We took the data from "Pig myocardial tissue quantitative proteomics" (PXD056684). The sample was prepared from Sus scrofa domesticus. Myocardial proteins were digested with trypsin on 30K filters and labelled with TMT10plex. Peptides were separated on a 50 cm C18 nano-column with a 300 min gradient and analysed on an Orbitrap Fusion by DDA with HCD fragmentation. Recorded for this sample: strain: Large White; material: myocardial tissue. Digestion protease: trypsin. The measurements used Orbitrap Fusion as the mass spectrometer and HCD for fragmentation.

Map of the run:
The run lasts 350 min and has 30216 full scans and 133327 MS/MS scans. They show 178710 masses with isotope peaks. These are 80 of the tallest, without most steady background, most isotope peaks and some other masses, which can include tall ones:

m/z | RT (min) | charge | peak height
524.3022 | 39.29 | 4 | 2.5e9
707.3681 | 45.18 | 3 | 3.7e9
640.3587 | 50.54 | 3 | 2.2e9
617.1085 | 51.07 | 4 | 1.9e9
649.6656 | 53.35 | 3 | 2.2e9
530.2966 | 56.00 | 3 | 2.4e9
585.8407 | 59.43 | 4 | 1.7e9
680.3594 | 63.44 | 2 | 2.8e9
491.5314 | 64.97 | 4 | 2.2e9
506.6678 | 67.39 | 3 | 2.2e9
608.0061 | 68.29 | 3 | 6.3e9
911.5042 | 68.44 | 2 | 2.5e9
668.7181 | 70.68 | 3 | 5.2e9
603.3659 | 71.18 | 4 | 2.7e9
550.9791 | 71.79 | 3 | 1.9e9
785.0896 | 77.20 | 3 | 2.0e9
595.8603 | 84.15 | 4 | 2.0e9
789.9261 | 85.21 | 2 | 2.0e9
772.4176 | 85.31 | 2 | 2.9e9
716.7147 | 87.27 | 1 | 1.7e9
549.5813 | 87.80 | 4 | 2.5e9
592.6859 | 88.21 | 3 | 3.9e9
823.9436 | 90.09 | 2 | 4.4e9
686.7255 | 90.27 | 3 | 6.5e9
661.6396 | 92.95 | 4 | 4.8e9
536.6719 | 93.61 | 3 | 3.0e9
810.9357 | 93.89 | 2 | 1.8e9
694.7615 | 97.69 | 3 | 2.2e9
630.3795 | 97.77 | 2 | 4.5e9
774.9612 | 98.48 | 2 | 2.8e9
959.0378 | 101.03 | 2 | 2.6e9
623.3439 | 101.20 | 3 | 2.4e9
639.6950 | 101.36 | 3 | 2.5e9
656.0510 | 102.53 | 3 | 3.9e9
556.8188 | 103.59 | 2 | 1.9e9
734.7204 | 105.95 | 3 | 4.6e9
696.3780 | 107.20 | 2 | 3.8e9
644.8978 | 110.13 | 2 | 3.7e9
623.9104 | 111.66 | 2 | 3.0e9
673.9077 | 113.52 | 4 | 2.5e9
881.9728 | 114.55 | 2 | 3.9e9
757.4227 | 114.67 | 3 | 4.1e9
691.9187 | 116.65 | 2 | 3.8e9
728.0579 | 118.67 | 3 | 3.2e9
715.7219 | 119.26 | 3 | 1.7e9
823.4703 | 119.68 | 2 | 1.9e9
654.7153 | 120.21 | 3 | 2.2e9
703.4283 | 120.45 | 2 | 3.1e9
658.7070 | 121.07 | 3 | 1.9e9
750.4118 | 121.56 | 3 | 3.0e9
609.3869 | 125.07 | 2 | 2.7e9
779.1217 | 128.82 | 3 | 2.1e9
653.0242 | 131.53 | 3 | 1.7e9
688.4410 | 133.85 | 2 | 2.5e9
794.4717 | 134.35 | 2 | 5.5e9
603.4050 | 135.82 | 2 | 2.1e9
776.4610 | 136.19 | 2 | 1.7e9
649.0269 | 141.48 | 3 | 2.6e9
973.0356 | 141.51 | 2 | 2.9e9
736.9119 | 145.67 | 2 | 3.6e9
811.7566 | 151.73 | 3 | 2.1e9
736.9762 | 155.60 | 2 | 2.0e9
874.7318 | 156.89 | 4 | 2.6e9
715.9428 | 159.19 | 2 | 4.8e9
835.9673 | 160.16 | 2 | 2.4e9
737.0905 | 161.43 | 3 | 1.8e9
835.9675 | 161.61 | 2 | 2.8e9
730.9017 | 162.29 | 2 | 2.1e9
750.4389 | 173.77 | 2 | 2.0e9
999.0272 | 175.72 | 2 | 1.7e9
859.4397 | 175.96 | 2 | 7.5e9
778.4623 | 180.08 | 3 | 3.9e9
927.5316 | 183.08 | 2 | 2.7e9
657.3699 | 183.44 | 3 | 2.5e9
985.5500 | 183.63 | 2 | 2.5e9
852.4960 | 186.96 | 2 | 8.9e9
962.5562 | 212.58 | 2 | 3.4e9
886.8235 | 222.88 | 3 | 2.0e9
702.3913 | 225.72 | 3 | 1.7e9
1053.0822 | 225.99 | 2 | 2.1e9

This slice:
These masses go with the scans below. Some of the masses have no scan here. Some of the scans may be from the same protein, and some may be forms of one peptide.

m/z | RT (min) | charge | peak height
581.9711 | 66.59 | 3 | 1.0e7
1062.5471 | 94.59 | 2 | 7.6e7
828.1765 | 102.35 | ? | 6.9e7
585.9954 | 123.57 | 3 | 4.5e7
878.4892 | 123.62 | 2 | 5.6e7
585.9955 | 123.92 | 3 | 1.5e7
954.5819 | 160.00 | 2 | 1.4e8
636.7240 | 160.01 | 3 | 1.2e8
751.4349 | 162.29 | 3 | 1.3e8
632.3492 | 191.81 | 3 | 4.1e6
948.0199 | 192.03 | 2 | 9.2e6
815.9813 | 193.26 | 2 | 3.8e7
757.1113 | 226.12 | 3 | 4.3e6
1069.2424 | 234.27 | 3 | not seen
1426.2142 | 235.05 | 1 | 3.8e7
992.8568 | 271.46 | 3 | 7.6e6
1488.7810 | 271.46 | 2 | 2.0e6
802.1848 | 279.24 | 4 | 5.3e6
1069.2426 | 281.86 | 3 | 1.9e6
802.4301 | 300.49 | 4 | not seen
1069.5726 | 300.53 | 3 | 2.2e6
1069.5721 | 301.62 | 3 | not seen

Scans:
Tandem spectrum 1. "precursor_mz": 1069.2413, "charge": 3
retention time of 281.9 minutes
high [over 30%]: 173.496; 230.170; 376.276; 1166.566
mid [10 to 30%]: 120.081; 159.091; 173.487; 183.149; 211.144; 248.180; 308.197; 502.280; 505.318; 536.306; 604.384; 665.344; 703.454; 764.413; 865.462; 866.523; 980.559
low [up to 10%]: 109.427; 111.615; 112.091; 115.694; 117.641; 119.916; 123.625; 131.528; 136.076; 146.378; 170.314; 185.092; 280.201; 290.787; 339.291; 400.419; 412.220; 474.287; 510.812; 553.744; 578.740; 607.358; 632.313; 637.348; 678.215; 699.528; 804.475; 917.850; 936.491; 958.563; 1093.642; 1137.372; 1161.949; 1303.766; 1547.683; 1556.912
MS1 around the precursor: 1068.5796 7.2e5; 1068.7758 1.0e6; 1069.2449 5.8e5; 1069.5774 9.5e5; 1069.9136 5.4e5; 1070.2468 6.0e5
Proposed peptide: (tmt)-NSAYVTWDPPIIDGGSPIINYVVEK(tmt), probability 99%
Source protein: Titin (A0A8D1CN76)
Peak annotations:
y1: 376.276
y2: 505.318
y3: 604.384
y4: 703.454
y5: 866.523
y6: 980.559
y7: 1093.642
b3: 502.280
b4: 665.344
b5: 764.413
b6: 865.462
b8: 1166.566
a3: 474.287
a4: 637.348
int(PPI): 308.197
int(PPIID): 536.306
imm. Y: 136.076
imm. W: 159.091
tag ion: 230.170

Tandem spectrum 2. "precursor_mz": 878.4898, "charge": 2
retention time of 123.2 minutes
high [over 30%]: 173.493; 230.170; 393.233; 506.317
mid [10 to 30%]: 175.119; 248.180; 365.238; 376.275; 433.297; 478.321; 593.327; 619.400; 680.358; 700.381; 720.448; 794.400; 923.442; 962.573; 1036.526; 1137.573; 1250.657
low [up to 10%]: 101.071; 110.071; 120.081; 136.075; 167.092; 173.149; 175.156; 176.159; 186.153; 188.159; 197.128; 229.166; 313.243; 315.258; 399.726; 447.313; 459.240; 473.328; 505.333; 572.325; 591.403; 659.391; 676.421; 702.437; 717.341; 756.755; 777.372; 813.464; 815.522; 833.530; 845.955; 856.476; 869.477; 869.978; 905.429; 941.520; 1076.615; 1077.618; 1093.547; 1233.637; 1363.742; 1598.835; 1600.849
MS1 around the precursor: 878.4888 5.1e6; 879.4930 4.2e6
Proposed peptide: (tmt)-YILTLENSC(cam)GK(tmt), probability 99%
Source protein: Titin (A0A8D1CN76)
Peak annotations:
y1: 376.275
y2: 433.297
y3: 593.327
y4: 680.358
y5: 794.400
y6: 923.442
y7: 1036.526
y8: 1137.573
y9: 1250.657
y10: 1363.742
b1: 393.233
b2: 506.317
b3: 619.400
b4: 720.448
b5: 833.530
b6: 962.573
b7: 1076.615
y5-NH3: 777.372
y6-H2O: 905.429
y9-NH3: 1233.637
b4-H2O: 702.437
b5-H2O: 815.522
a1: 365.238
a2: 478.321
a3: 591.403
prec-H2O^2: 869.477
prec-NH3^2: 869.978
imm. Y: 136.075
tag ion: 230.170
b7 isotope: 1077.618

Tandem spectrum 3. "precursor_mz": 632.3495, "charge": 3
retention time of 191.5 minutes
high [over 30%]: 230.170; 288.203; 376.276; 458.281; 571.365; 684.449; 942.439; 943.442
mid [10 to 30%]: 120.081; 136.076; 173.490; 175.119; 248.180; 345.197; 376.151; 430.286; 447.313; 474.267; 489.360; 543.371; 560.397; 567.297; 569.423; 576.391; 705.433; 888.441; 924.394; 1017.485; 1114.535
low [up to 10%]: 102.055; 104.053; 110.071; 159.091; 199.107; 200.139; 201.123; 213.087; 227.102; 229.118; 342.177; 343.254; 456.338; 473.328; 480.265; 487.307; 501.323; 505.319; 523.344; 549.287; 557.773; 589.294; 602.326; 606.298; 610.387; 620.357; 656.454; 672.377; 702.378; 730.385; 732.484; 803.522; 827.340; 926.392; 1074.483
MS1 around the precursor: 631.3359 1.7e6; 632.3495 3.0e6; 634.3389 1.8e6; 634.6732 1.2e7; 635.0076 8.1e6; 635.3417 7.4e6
Proposed peptide: (tmt)-DILIPPEGELDADLR, probability 99%
Source protein: Titin (A0A8D1CN76)
Peak annotations:
y1: 175.119
y2: 288.203
y4: 474.267
y5: 589.294
y6: 702.378
y8: 888.441
y9: 1017.485
y10: 1114.535
y10^2: 557.773
y11^2: 606.298
b1: 345.197
b2: 458.281
b3: 571.365
b4: 684.449
a2: 430.286
a3: 543.371
a4: 656.454
imm. E: 102.055
tag ion: 230.170
Further peaks fit a co-eluting peptide: (tmt)-SYSPYDMLESIK(tmt) [z=3] - y1 376.276, b2 480.265, y2 489.360, b3 567.297, y3 576.391, y4 705.433, b6 942.439

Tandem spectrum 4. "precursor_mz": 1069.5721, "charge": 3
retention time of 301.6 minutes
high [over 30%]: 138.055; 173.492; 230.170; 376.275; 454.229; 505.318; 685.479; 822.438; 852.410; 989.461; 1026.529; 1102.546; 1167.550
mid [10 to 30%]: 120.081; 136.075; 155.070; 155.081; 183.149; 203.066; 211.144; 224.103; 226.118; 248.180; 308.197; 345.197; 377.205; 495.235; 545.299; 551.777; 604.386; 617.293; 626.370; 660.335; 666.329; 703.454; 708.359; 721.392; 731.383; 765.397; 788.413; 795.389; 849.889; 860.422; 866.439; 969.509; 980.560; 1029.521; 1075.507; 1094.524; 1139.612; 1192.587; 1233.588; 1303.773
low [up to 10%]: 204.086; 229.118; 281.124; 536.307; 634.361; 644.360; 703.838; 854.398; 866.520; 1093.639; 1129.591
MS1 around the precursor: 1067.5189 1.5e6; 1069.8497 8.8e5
Relative to scan 1, the neutral mass is about 0.99 Da heavier. Shared peaks include that scan's y1, y2, y3, y4, y5, y6 and y7. Moved by the same mass: scan 1's b4 to 666.329, b5 to 765.397, b6 to 866.439, b8 to 1167.550.
Proposed peptide: (tmt)-N(deam)SAYVTWDPPIIDGGSPIINYVVEK(tmt), probability 99%
Source protein: Titin (A0A8D1CN76)
Peak annotations:
y1: 376.275
y2: 505.318
y3: 604.386
y4: 703.454
y5: 866.520
y6: 980.560
y7: 1093.639
y9: 1303.773
b1: 345.197
b4: 666.329
b5: 765.397
b6: 866.439
b8: 1167.550
int(PPI): 308.197
int(PPIID): 536.307
imm. Y: 136.075
tag ion: 230.170

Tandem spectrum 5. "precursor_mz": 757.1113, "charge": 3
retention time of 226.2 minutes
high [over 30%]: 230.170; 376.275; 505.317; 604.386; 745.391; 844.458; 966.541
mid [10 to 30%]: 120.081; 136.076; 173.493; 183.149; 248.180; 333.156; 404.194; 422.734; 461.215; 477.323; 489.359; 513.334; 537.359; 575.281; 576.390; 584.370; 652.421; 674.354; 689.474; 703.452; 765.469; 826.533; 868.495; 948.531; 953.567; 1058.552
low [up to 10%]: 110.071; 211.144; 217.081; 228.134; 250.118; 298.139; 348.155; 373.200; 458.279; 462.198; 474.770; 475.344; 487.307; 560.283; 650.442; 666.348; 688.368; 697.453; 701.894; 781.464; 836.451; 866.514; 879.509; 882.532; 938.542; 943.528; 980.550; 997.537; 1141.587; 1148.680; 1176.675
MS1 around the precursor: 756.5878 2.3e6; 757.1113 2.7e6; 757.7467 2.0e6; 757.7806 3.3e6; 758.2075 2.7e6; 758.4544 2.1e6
Compared with scan 1, the neutral mass is about 936.39 Da lighter. The peaks in common include scan 1's y1, y2, y3, y4, y5 and y6.
Proposed peptide: (tmt)-PPIIDGGSPIINYVVEK(tmt), probability 99%
Source protein: Titin (A0A8D1CN76)
Peak annotations:
y1: 376.275
y2: 505.317
y3: 604.386
y4: 703.452
y5: 866.514
y6: 980.550
b3: 537.359
b4: 650.442
b5: 765.469
b7: 879.509
b8: 966.541
b10: 1176.675
y2-H2O: 487.307
b8-H2O: 948.531
a8: 938.542
a10: 1148.680
imm. Y: 136.076
tag ion: 230.170

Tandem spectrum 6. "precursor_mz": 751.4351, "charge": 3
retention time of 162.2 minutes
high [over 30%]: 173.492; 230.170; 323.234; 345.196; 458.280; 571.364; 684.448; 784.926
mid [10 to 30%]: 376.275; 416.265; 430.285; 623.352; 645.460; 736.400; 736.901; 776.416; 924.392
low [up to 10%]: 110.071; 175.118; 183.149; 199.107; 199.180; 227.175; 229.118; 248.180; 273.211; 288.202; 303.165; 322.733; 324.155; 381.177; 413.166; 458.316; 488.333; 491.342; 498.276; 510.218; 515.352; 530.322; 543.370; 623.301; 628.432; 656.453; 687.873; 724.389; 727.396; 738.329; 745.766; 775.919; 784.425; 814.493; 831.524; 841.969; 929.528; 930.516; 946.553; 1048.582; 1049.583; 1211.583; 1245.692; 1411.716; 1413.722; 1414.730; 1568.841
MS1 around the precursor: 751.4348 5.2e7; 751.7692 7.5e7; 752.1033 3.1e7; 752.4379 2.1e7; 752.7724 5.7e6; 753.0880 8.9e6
Relative to scan 3, the neutral mass is about 357.26 Da heavier. Recurring here: scan 3's b1, b2, b3 and b4. Shifted by that mass, divided by the ion's charge: scan 3's y2 to 645.460 (y3 here), y4 to 831.524 (y5 here), y5 to 946.553 (y6 here), y8 to 1245.692 (y9 here), y10^2 to 736.400 (y11^2 here).
Proposed peptide: (tmt)-DILIPPEGELDADLRK(tmt), probability 99%
Source protein: Titin (A0A8D1CN76)
Peak annotations:
y1: 376.275
y3: 645.460
y3^2: 323.234
y5: 831.524
y5^2: 416.265
y6: 946.553
y7^2: 530.322
y9: 1245.692
y9^2: 623.352
y10^2: 687.873
y11^2: 736.400
y12: 1568.841
y12^2: 784.926
b1: 345.196
b2: 458.280
b3: 571.364
b4: 684.448
y2-NH3: 515.352
y3-NH3: 628.432
y5-NH3: 814.493
y6-NH3: 929.528
y11-H2O^2: 727.396
y12-H2O^2: 775.919
y12-NH3^2: 776.416
a2: 430.285
a3: 543.370
a4: 656.453
int(IL-CO): 199.180
int(IL): 227.175
int(LD): 229.118
int(PPE): 324.155
int(PPEG): 381.177
int(PEGE): 413.166
int(PPEGE): 510.218
int(PPEGEL): 623.301
tag ion: 230.170
y11^2 isotope: 736.901

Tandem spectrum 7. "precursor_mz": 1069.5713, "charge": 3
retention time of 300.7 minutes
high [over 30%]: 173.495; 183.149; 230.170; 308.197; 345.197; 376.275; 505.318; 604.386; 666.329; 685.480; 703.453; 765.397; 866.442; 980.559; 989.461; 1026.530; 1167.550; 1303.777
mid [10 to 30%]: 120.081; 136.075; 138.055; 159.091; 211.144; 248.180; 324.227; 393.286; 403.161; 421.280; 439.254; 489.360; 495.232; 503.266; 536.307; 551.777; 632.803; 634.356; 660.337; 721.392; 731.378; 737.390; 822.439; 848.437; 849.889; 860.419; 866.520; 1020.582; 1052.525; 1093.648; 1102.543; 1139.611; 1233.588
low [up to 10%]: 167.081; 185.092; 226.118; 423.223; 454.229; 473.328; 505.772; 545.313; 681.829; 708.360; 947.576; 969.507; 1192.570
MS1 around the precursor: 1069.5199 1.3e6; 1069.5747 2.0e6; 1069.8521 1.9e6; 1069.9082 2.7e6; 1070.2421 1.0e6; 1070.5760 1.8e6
Same precursor as scan 4. The peaks in common include that scan's y1, y2, y3, y4, y5, y6, y7 and y9.
Proposed peptide: (tmt)-N(deam)SAYVTWDPPIIDGGSPIINYVVEK(tmt), probability 99%
Source protein: Titin (A0A8D1CN76)
Peak annotations:
y1: 376.275
y2: 505.318
y3: 604.386
y4: 703.453
y5: 866.520
y6: 980.559
y7: 1093.648
y9: 1303.777
y17^2: 1020.582
b1: 345.197
b3: 503.266
b4: 666.329
b5: 765.397
b6: 866.442
b7: 1052.525
b8: 1167.550
b6-H2O: 848.437
int(SP-H2O): 167.081
int(PI-CO): 183.149
int(SP): 185.092
int(PI): 211.144
int(PPI): 308.197
int(PII): 324.227
int(TWD): 403.161
int(PPII): 421.280
int(DPPI): 423.223
int(PIID): 439.254
int(PPIID): 536.307
imm. Y: 136.075
imm. W: 159.091
tag ion: 230.170

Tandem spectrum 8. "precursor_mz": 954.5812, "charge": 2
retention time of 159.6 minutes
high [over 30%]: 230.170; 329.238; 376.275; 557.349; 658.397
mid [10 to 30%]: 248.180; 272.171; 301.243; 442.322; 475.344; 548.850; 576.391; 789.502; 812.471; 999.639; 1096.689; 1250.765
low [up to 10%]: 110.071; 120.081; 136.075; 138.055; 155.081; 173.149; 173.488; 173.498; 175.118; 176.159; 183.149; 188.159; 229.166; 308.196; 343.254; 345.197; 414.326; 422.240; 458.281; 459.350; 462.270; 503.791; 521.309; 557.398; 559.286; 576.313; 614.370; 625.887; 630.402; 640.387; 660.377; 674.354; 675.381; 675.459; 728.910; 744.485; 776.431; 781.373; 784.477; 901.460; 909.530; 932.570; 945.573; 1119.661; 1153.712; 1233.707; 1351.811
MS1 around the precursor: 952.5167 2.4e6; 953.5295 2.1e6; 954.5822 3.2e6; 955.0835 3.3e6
Proposed peptide: (tmt)-VLDTPGPPINVTVK(tmt), probability 99%
Source protein: Titin (A0A8D1CN76)
Peak annotations:
y1: 376.275
y2: 475.344
y3: 576.391
y4: 675.459
y5: 789.502
y7: 999.639
y8: 1096.689
y8^2: 548.850
y9: 1153.712
y10: 1250.765
y10^2: 625.887
y11: 1351.811
b1: 329.238
b2: 442.322
b3: 557.349
b4: 658.397
b6: 812.471
b7: 909.530
b9: 1119.661
b10: 1233.707
b4-H2O: 640.387
a1: 301.243
a2: 414.326
a4: 630.402
a6: 784.477
prec-H2O^2: 945.573
int(PG): 155.081
int(PPI): 308.196
int(PPIN): 422.240
int(PGPPI): 462.270
int(PPINV): 521.309
int(PGPPIN): 576.313
tag ion: 230.170

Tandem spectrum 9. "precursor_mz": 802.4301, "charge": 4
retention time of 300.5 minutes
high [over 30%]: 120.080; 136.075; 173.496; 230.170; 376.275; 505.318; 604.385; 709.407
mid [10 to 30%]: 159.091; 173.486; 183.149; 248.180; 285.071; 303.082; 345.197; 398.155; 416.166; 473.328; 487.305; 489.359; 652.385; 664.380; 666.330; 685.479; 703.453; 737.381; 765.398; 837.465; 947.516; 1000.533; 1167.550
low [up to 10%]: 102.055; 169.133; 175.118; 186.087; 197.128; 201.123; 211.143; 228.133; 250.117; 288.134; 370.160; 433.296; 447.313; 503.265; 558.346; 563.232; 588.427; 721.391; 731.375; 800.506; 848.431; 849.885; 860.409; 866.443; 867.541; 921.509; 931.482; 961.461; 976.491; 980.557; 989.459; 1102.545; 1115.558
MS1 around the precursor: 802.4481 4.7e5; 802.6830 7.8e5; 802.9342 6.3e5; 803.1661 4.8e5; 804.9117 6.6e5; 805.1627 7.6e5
The same neutral mass as scan 7, at another charge and at about the same time. Recurring here: scan 7's b5, b6, b8, y1, y2, y3, y4 and y6.
Proposed peptide: (tmt)-N(deam)SAYVTWDPPIIDGGSPIINYVVEK(tmt), probability 99%
Source protein: Titin (A0A8D1CN76)
Peak annotations:
y1: 376.275
y2: 505.318
y3: 604.385
y4: 703.453
y6: 980.557
b1: 345.197
b3: 503.265
b4: 666.330
b5: 765.398
b6: 866.443
b8: 1167.550
y2-H2O: 487.305
b6-H2O: 848.431
imm. E: 102.055
imm. Y: 136.075
imm. W: 159.091
tag ion: 230.170

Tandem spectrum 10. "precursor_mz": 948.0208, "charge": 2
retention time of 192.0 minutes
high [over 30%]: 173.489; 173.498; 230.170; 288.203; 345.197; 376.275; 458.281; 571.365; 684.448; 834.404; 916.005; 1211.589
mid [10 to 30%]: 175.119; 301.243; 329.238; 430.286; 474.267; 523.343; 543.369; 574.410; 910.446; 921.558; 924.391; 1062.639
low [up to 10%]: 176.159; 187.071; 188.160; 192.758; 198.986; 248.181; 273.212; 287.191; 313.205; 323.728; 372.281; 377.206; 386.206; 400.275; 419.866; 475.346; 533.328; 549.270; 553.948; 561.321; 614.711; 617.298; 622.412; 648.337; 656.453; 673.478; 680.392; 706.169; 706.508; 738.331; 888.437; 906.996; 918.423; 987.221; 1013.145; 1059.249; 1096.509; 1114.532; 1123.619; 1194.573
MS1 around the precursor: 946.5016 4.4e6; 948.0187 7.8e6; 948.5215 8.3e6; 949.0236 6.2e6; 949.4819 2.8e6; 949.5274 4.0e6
The same neutral mass as scan 3, in a different charge state. Recurring here: that scan's b2, b3, b4, y1, y2, y4, y8 and y10.
Proposed peptide: (tmt)-DILIPPEGELDADLR, probability 99%
Source protein: Titin (A0A8D1CN76)
Peak annotations:
y1: 175.119
y2: 288.203
y4: 474.267
y8: 888.437
y10: 1114.532
y11: 1211.589
b1: 345.197
b2: 458.281
b3: 571.365
b4: 684.448
y3-NH3: 386.206
y11-NH3: 1194.573
a2: 430.286
a3: 543.369
a4: 656.453
int(EG): 187.071
tag ion: 230.170

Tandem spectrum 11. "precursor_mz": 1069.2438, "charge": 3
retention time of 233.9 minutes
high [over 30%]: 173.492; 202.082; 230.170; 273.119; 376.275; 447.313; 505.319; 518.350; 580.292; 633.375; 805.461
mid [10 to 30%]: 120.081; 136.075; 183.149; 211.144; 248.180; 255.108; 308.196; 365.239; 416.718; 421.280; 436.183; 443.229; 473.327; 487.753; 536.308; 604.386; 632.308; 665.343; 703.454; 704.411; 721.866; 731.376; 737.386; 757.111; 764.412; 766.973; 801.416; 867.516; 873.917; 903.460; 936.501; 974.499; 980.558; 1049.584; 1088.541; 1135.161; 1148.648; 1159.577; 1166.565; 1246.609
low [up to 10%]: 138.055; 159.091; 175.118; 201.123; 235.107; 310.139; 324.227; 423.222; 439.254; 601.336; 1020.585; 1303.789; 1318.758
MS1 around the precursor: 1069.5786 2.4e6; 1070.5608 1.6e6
The same precursor as scan 1, but 48 min earlier. Recurring here: scan 1's b4, b5, b8, y1, y2, y3, y4 and y6.
Proposed peptide: (tmt)-NSAYVTWDPPIIDGGSPIINYVVEK(tmt), probability 90%
Source protein: Titin (A0A8D1CN76)
Peak annotations:
y1: 376.275
y2: 505.319
y3: 604.386
y4: 703.454
y6: 980.558
y9: 1303.789
y17^2: 1020.585
b4: 665.343
b5: 764.412
b8: 1166.565
int(GGS): 202.082
int(PPI): 308.196
int(DPP): 310.139
int(PII): 324.227
int(PPII): 421.280
int(DPPI): 423.222
int(PIID): 439.254
int(PPIID): 536.308
int(PIINY): 601.336
imm. Y: 136.075
imm. W: 159.091
tag ion: 230.170

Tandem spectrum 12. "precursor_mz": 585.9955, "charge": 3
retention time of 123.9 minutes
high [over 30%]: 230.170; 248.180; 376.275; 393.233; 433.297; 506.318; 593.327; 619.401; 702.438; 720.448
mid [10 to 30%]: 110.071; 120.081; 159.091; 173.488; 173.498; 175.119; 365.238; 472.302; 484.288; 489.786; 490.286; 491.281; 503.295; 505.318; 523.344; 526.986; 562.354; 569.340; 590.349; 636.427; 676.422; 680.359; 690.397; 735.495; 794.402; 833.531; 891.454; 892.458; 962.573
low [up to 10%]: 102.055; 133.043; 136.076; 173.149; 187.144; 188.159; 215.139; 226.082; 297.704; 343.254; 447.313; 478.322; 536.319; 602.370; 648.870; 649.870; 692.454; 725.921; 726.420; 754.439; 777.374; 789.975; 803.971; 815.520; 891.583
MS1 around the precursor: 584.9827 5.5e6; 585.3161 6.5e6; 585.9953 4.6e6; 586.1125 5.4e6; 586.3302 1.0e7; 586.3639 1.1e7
The same neutral mass as scan 2, at another charge. Shared peaks include that scan's b4, b5, b6, y1, y2, y3, y4 and y5.
Proposed peptide: (tmt)-YILTLENSC(cam)GK(tmt), probability 99%
Source protein: Titin (A0A8D1CN76)
Peak annotations:
y1: 376.275
y2: 433.297
y3: 593.327
y4: 680.359
y5: 794.402
b1: 393.233
b2: 506.318
b3: 619.401
b4: 720.448
b5: 833.531
b6: 962.573
y5-NH3: 777.374
b4-H2O: 702.438
b5-H2O: 815.520
a1: 365.238
a2: 478.322
a4: 692.454
int(LT-CO): 187.144
int(LT): 215.139
imm. E: 102.055
imm. C(cam): 133.043
imm. Y: 136.076
tag ion: 230.170

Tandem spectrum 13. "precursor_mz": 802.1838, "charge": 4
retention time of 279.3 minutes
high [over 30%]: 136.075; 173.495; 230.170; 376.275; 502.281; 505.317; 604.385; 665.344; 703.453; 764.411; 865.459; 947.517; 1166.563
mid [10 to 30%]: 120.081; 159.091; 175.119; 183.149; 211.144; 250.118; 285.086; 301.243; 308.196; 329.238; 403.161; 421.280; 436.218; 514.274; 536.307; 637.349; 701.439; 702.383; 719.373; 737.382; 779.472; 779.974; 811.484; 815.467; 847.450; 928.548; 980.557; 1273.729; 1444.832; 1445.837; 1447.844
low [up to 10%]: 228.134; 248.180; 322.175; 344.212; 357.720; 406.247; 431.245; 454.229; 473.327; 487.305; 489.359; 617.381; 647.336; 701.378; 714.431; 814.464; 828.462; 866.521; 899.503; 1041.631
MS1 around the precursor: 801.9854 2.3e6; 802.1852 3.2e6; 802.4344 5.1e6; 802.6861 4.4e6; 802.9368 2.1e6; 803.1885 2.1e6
The same neutral mass as scan 11, in a different charge state, but 45 min later. Recurring here: scan 11's b4, b5, b8, y1, y2, y3, y4 and y6.
Proposed peptide: (tmt)-NSAYVTWDPPIIDGGSPIINYVVEK(tmt), probability 99%
Source protein: Titin (A0A8D1CN76)
Peak annotations:
y1: 376.275
y2: 505.317
y3: 604.385
y4: 703.453
y5: 866.521
y6: 980.557
y11: 1447.844
b1: 344.212
b2: 431.245
b3: 502.281
b4: 665.344
b5: 764.411
b6: 865.459
b8: 1166.563
y2-H2O: 487.305
b4-H2O: 647.336
b6-H2O: 847.450
a4: 637.349
int(PI-CO): 183.149
int(PI): 211.144
int(IN): 228.134
int(PPI): 308.196
int(TWD): 403.161
int(PPII): 421.280
int(PPIID): 536.307
imm. Y: 136.075
imm. W: 159.091
tag ion: 230.170

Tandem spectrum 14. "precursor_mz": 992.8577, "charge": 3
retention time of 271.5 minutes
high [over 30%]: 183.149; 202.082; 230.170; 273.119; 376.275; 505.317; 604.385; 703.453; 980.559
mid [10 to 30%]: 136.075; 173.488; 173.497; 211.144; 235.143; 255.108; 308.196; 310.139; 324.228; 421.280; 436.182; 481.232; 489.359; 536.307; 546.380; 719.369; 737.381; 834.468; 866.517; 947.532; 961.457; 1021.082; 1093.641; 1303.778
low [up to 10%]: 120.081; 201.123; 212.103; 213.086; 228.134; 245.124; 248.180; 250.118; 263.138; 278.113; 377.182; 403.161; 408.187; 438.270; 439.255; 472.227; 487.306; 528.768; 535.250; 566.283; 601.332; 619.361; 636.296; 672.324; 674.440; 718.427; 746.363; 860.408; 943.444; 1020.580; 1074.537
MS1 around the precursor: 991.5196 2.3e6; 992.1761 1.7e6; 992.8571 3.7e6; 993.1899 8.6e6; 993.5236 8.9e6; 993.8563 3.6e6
Relative to scan 1, this peptide measures about 229.15 Da lighter. Shared peaks include that scan's y1, y2, y3, y4, y5, y6 and y7. Shifted by that mass: that scan's b4 to 436.182, b5 to 535.250, b6 to 636.296.
Proposed peptide: NSAYVTWDPPIIDGGSPIINYVVEK(tmt), probability 99%
Source protein: Titin (A0A8D1CN76)
Peak annotations:
y1: 376.275
y2: 505.317
y3: 604.385
y4: 703.453
y5: 866.517
y6: 980.559
y7: 1093.641
y9: 1303.778
y17^2: 1020.580
b2: 202.082
b3: 273.119
b4: 436.182
b5: 535.250
b6: 636.296
y2-H2O: 487.306
b3-H2O: 255.108
a3: 245.124
a4: 408.187
int(PI-CO): 183.149
int(VT): 201.123
int(PI): 211.144
int(DP): 213.086
int(IN): 228.134
int(YV-CO): 235.143
int(NY-CO): 250.118
int(YV): 263.138
int(NY): 278.113
int(PPI): 308.196
int(DPP): 310.139
int(PII): 324.228
int(NYV): 377.182
int(TWD): 403.161
int(PPII): 421.280
int(PIIN): 438.270
int(PIID): 439.255
int(PPIID): 536.307
int(PIINY): 601.332
imm. Y: 136.075
tag ion: 230.170
y17^2 isotope: 1021.082

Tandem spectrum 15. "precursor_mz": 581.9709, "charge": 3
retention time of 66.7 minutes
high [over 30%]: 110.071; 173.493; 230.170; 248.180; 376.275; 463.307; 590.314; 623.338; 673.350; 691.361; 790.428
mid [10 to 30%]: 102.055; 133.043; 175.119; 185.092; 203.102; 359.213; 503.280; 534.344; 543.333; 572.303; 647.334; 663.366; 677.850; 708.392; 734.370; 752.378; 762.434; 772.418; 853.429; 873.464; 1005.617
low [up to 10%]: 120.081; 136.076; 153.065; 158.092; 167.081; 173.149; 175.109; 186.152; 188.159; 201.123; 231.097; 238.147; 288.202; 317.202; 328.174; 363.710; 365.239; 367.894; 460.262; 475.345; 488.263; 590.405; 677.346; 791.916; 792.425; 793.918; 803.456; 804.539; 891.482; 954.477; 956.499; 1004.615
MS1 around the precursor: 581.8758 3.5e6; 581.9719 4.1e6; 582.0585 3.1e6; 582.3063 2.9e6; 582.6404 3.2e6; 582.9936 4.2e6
Proposed peptide: (tmt)-SWSTVTTEC(cam)SK(tmt), probability 99%
Source protein: Titin (A0A8D1CN76)
Peak annotations:
y1: 376.275
y2: 463.307
y3: 623.338
y4: 752.378
y5: 853.429
y6: 954.477
b1: 317.202
b2: 503.280
b3: 590.314
b4: 691.361
b5: 790.428
b6: 891.482
y4-H2O: 734.370
b3-H2O: 572.303
b4-H2O: 673.350
b5-H2O: 772.418
b6-H2O: 873.464
a4: 663.366
a5: 762.434
int(TT-CO): 175.109
int(TT-H2O): 185.092
int(TV): 201.123
int(TT): 203.102
int(TE): 231.097
imm. E: 102.055
imm. C(cam): 133.043
tag ion: 230.170

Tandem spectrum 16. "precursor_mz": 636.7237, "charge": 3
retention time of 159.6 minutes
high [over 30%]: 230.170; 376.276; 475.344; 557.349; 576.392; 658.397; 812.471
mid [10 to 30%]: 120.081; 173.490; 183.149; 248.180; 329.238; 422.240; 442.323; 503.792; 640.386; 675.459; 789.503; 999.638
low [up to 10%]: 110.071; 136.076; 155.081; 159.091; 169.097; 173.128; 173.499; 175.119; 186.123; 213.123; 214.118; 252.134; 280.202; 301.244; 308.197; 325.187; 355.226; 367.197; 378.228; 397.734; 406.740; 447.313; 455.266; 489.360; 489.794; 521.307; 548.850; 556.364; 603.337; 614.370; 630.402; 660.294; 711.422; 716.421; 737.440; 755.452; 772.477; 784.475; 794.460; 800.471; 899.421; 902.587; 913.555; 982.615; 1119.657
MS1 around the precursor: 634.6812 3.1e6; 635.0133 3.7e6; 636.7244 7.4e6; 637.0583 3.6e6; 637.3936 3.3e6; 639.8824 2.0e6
The same neutral mass as scan 8, in a different charge state and at about the same time. Shared peaks include scan 8's b9, y1, y2, y3, y4, y5, y7 and y8^2.
Proposed peptide: (tmt)-VLDTPGPPINVTVK(tmt), probability 99%
Source protein: Titin (A0A8D1CN76)
Peak annotations:
y1: 376.276
y2: 475.344
y3: 576.392
y4: 675.459
y5: 789.503
y6: 902.587
y7: 999.638
y8^2: 548.850
b1: 329.238
b2: 442.323
b3: 557.349
b4: 658.397
b5: 755.452
b6: 812.471
b9: 1119.657
y5-NH3: 772.477
y7-NH3: 982.615
b4-H2O: 640.386
b5-H2O: 737.440
b6-H2O: 794.460
a1: 301.244
a4: 630.402
a6: 784.475
int(PG): 155.081
int(NV-CO): 186.123
int(NV): 214.118
int(PGP): 252.134
int(PPI): 308.197
int(PIN): 325.187
int(PPIN): 422.240
int(PPINV): 521.307
tag ion: 230.170

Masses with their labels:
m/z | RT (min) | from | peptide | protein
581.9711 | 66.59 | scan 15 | (tmt)-SWSTVTTEC(cam)SK(tmt) | Titin (A0A8D1CN76)
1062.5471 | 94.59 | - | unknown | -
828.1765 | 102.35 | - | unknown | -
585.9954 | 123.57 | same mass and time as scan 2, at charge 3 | (tmt)-YILTLENSC(cam)GK(tmt) | Titin (A0A8D1CN76)
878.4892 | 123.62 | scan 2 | (tmt)-YILTLENSC(cam)GK(tmt) | Titin (A0A8D1CN76)
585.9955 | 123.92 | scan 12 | (tmt)-YILTLENSC(cam)GK(tmt) | Titin (A0A8D1CN76)
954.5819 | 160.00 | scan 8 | (tmt)-VLDTPGPPINVTVK(tmt) | Titin (A0A8D1CN76)
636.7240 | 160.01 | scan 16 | (tmt)-VLDTPGPPINVTVK(tmt) | Titin (A0A8D1CN76)
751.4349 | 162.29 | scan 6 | (tmt)-DILIPPEGELDADLRK(tmt) | Titin (A0A8D1CN76)
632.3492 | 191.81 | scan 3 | (tmt)-DILIPPEGELDADLR | Titin (A0A8D1CN76)
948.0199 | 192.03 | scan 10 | (tmt)-DILIPPEGELDADLR | Titin (A0A8D1CN76)
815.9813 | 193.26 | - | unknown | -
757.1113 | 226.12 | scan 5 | (tmt)-PPIIDGGSPIINYVVEK(tmt) | Titin (A0A8D1CN76)
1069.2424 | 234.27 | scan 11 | (tmt)-NSAYVTWDPPIIDGGSPIINYVVEK(tmt) | Titin (A0A8D1CN76)
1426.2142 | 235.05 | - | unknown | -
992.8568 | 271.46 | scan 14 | NSAYVTWDPPIIDGGSPIINYVVEK(tmt) | Titin (A0A8D1CN76)
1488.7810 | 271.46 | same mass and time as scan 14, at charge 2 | NSAYVTWDPPIIDGGSPIINYVVEK(tmt) | Titin (A0A8D1CN76)
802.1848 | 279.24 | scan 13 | (tmt)-NSAYVTWDPPIIDGGSPIINYVVEK(tmt) | Titin (A0A8D1CN76)
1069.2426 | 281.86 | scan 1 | (tmt)-NSAYVTWDPPIIDGGSPIINYVVEK(tmt) | Titin (A0A8D1CN76)
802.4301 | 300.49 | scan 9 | (tmt)-N(deam)SAYVTWDPPIIDGGSPIINYVVEK(tmt) | Titin (A0A8D1CN76)
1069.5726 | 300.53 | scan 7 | (tmt)-N(deam)SAYVTWDPPIIDGGSPIINYVVEK(tmt) | Titin (A0A8D1CN76)
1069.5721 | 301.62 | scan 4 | (tmt)-N(deam)SAYVTWDPPIIDGGSPIINYVVEK(tmt) | Titin (A0A8D1CN76)

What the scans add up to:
- Scans 1, 2, 3, 4, 5, 6, 7, 8, 9, 10, 11, 12, 13, 14, 15 and 16: 7 peptides of Titin (A0A8D1CN76). These scans cover residues 13283-13298, 13361-13371, 13380-13393, 13398-13422 and 13429-13439 of its 27023 residues.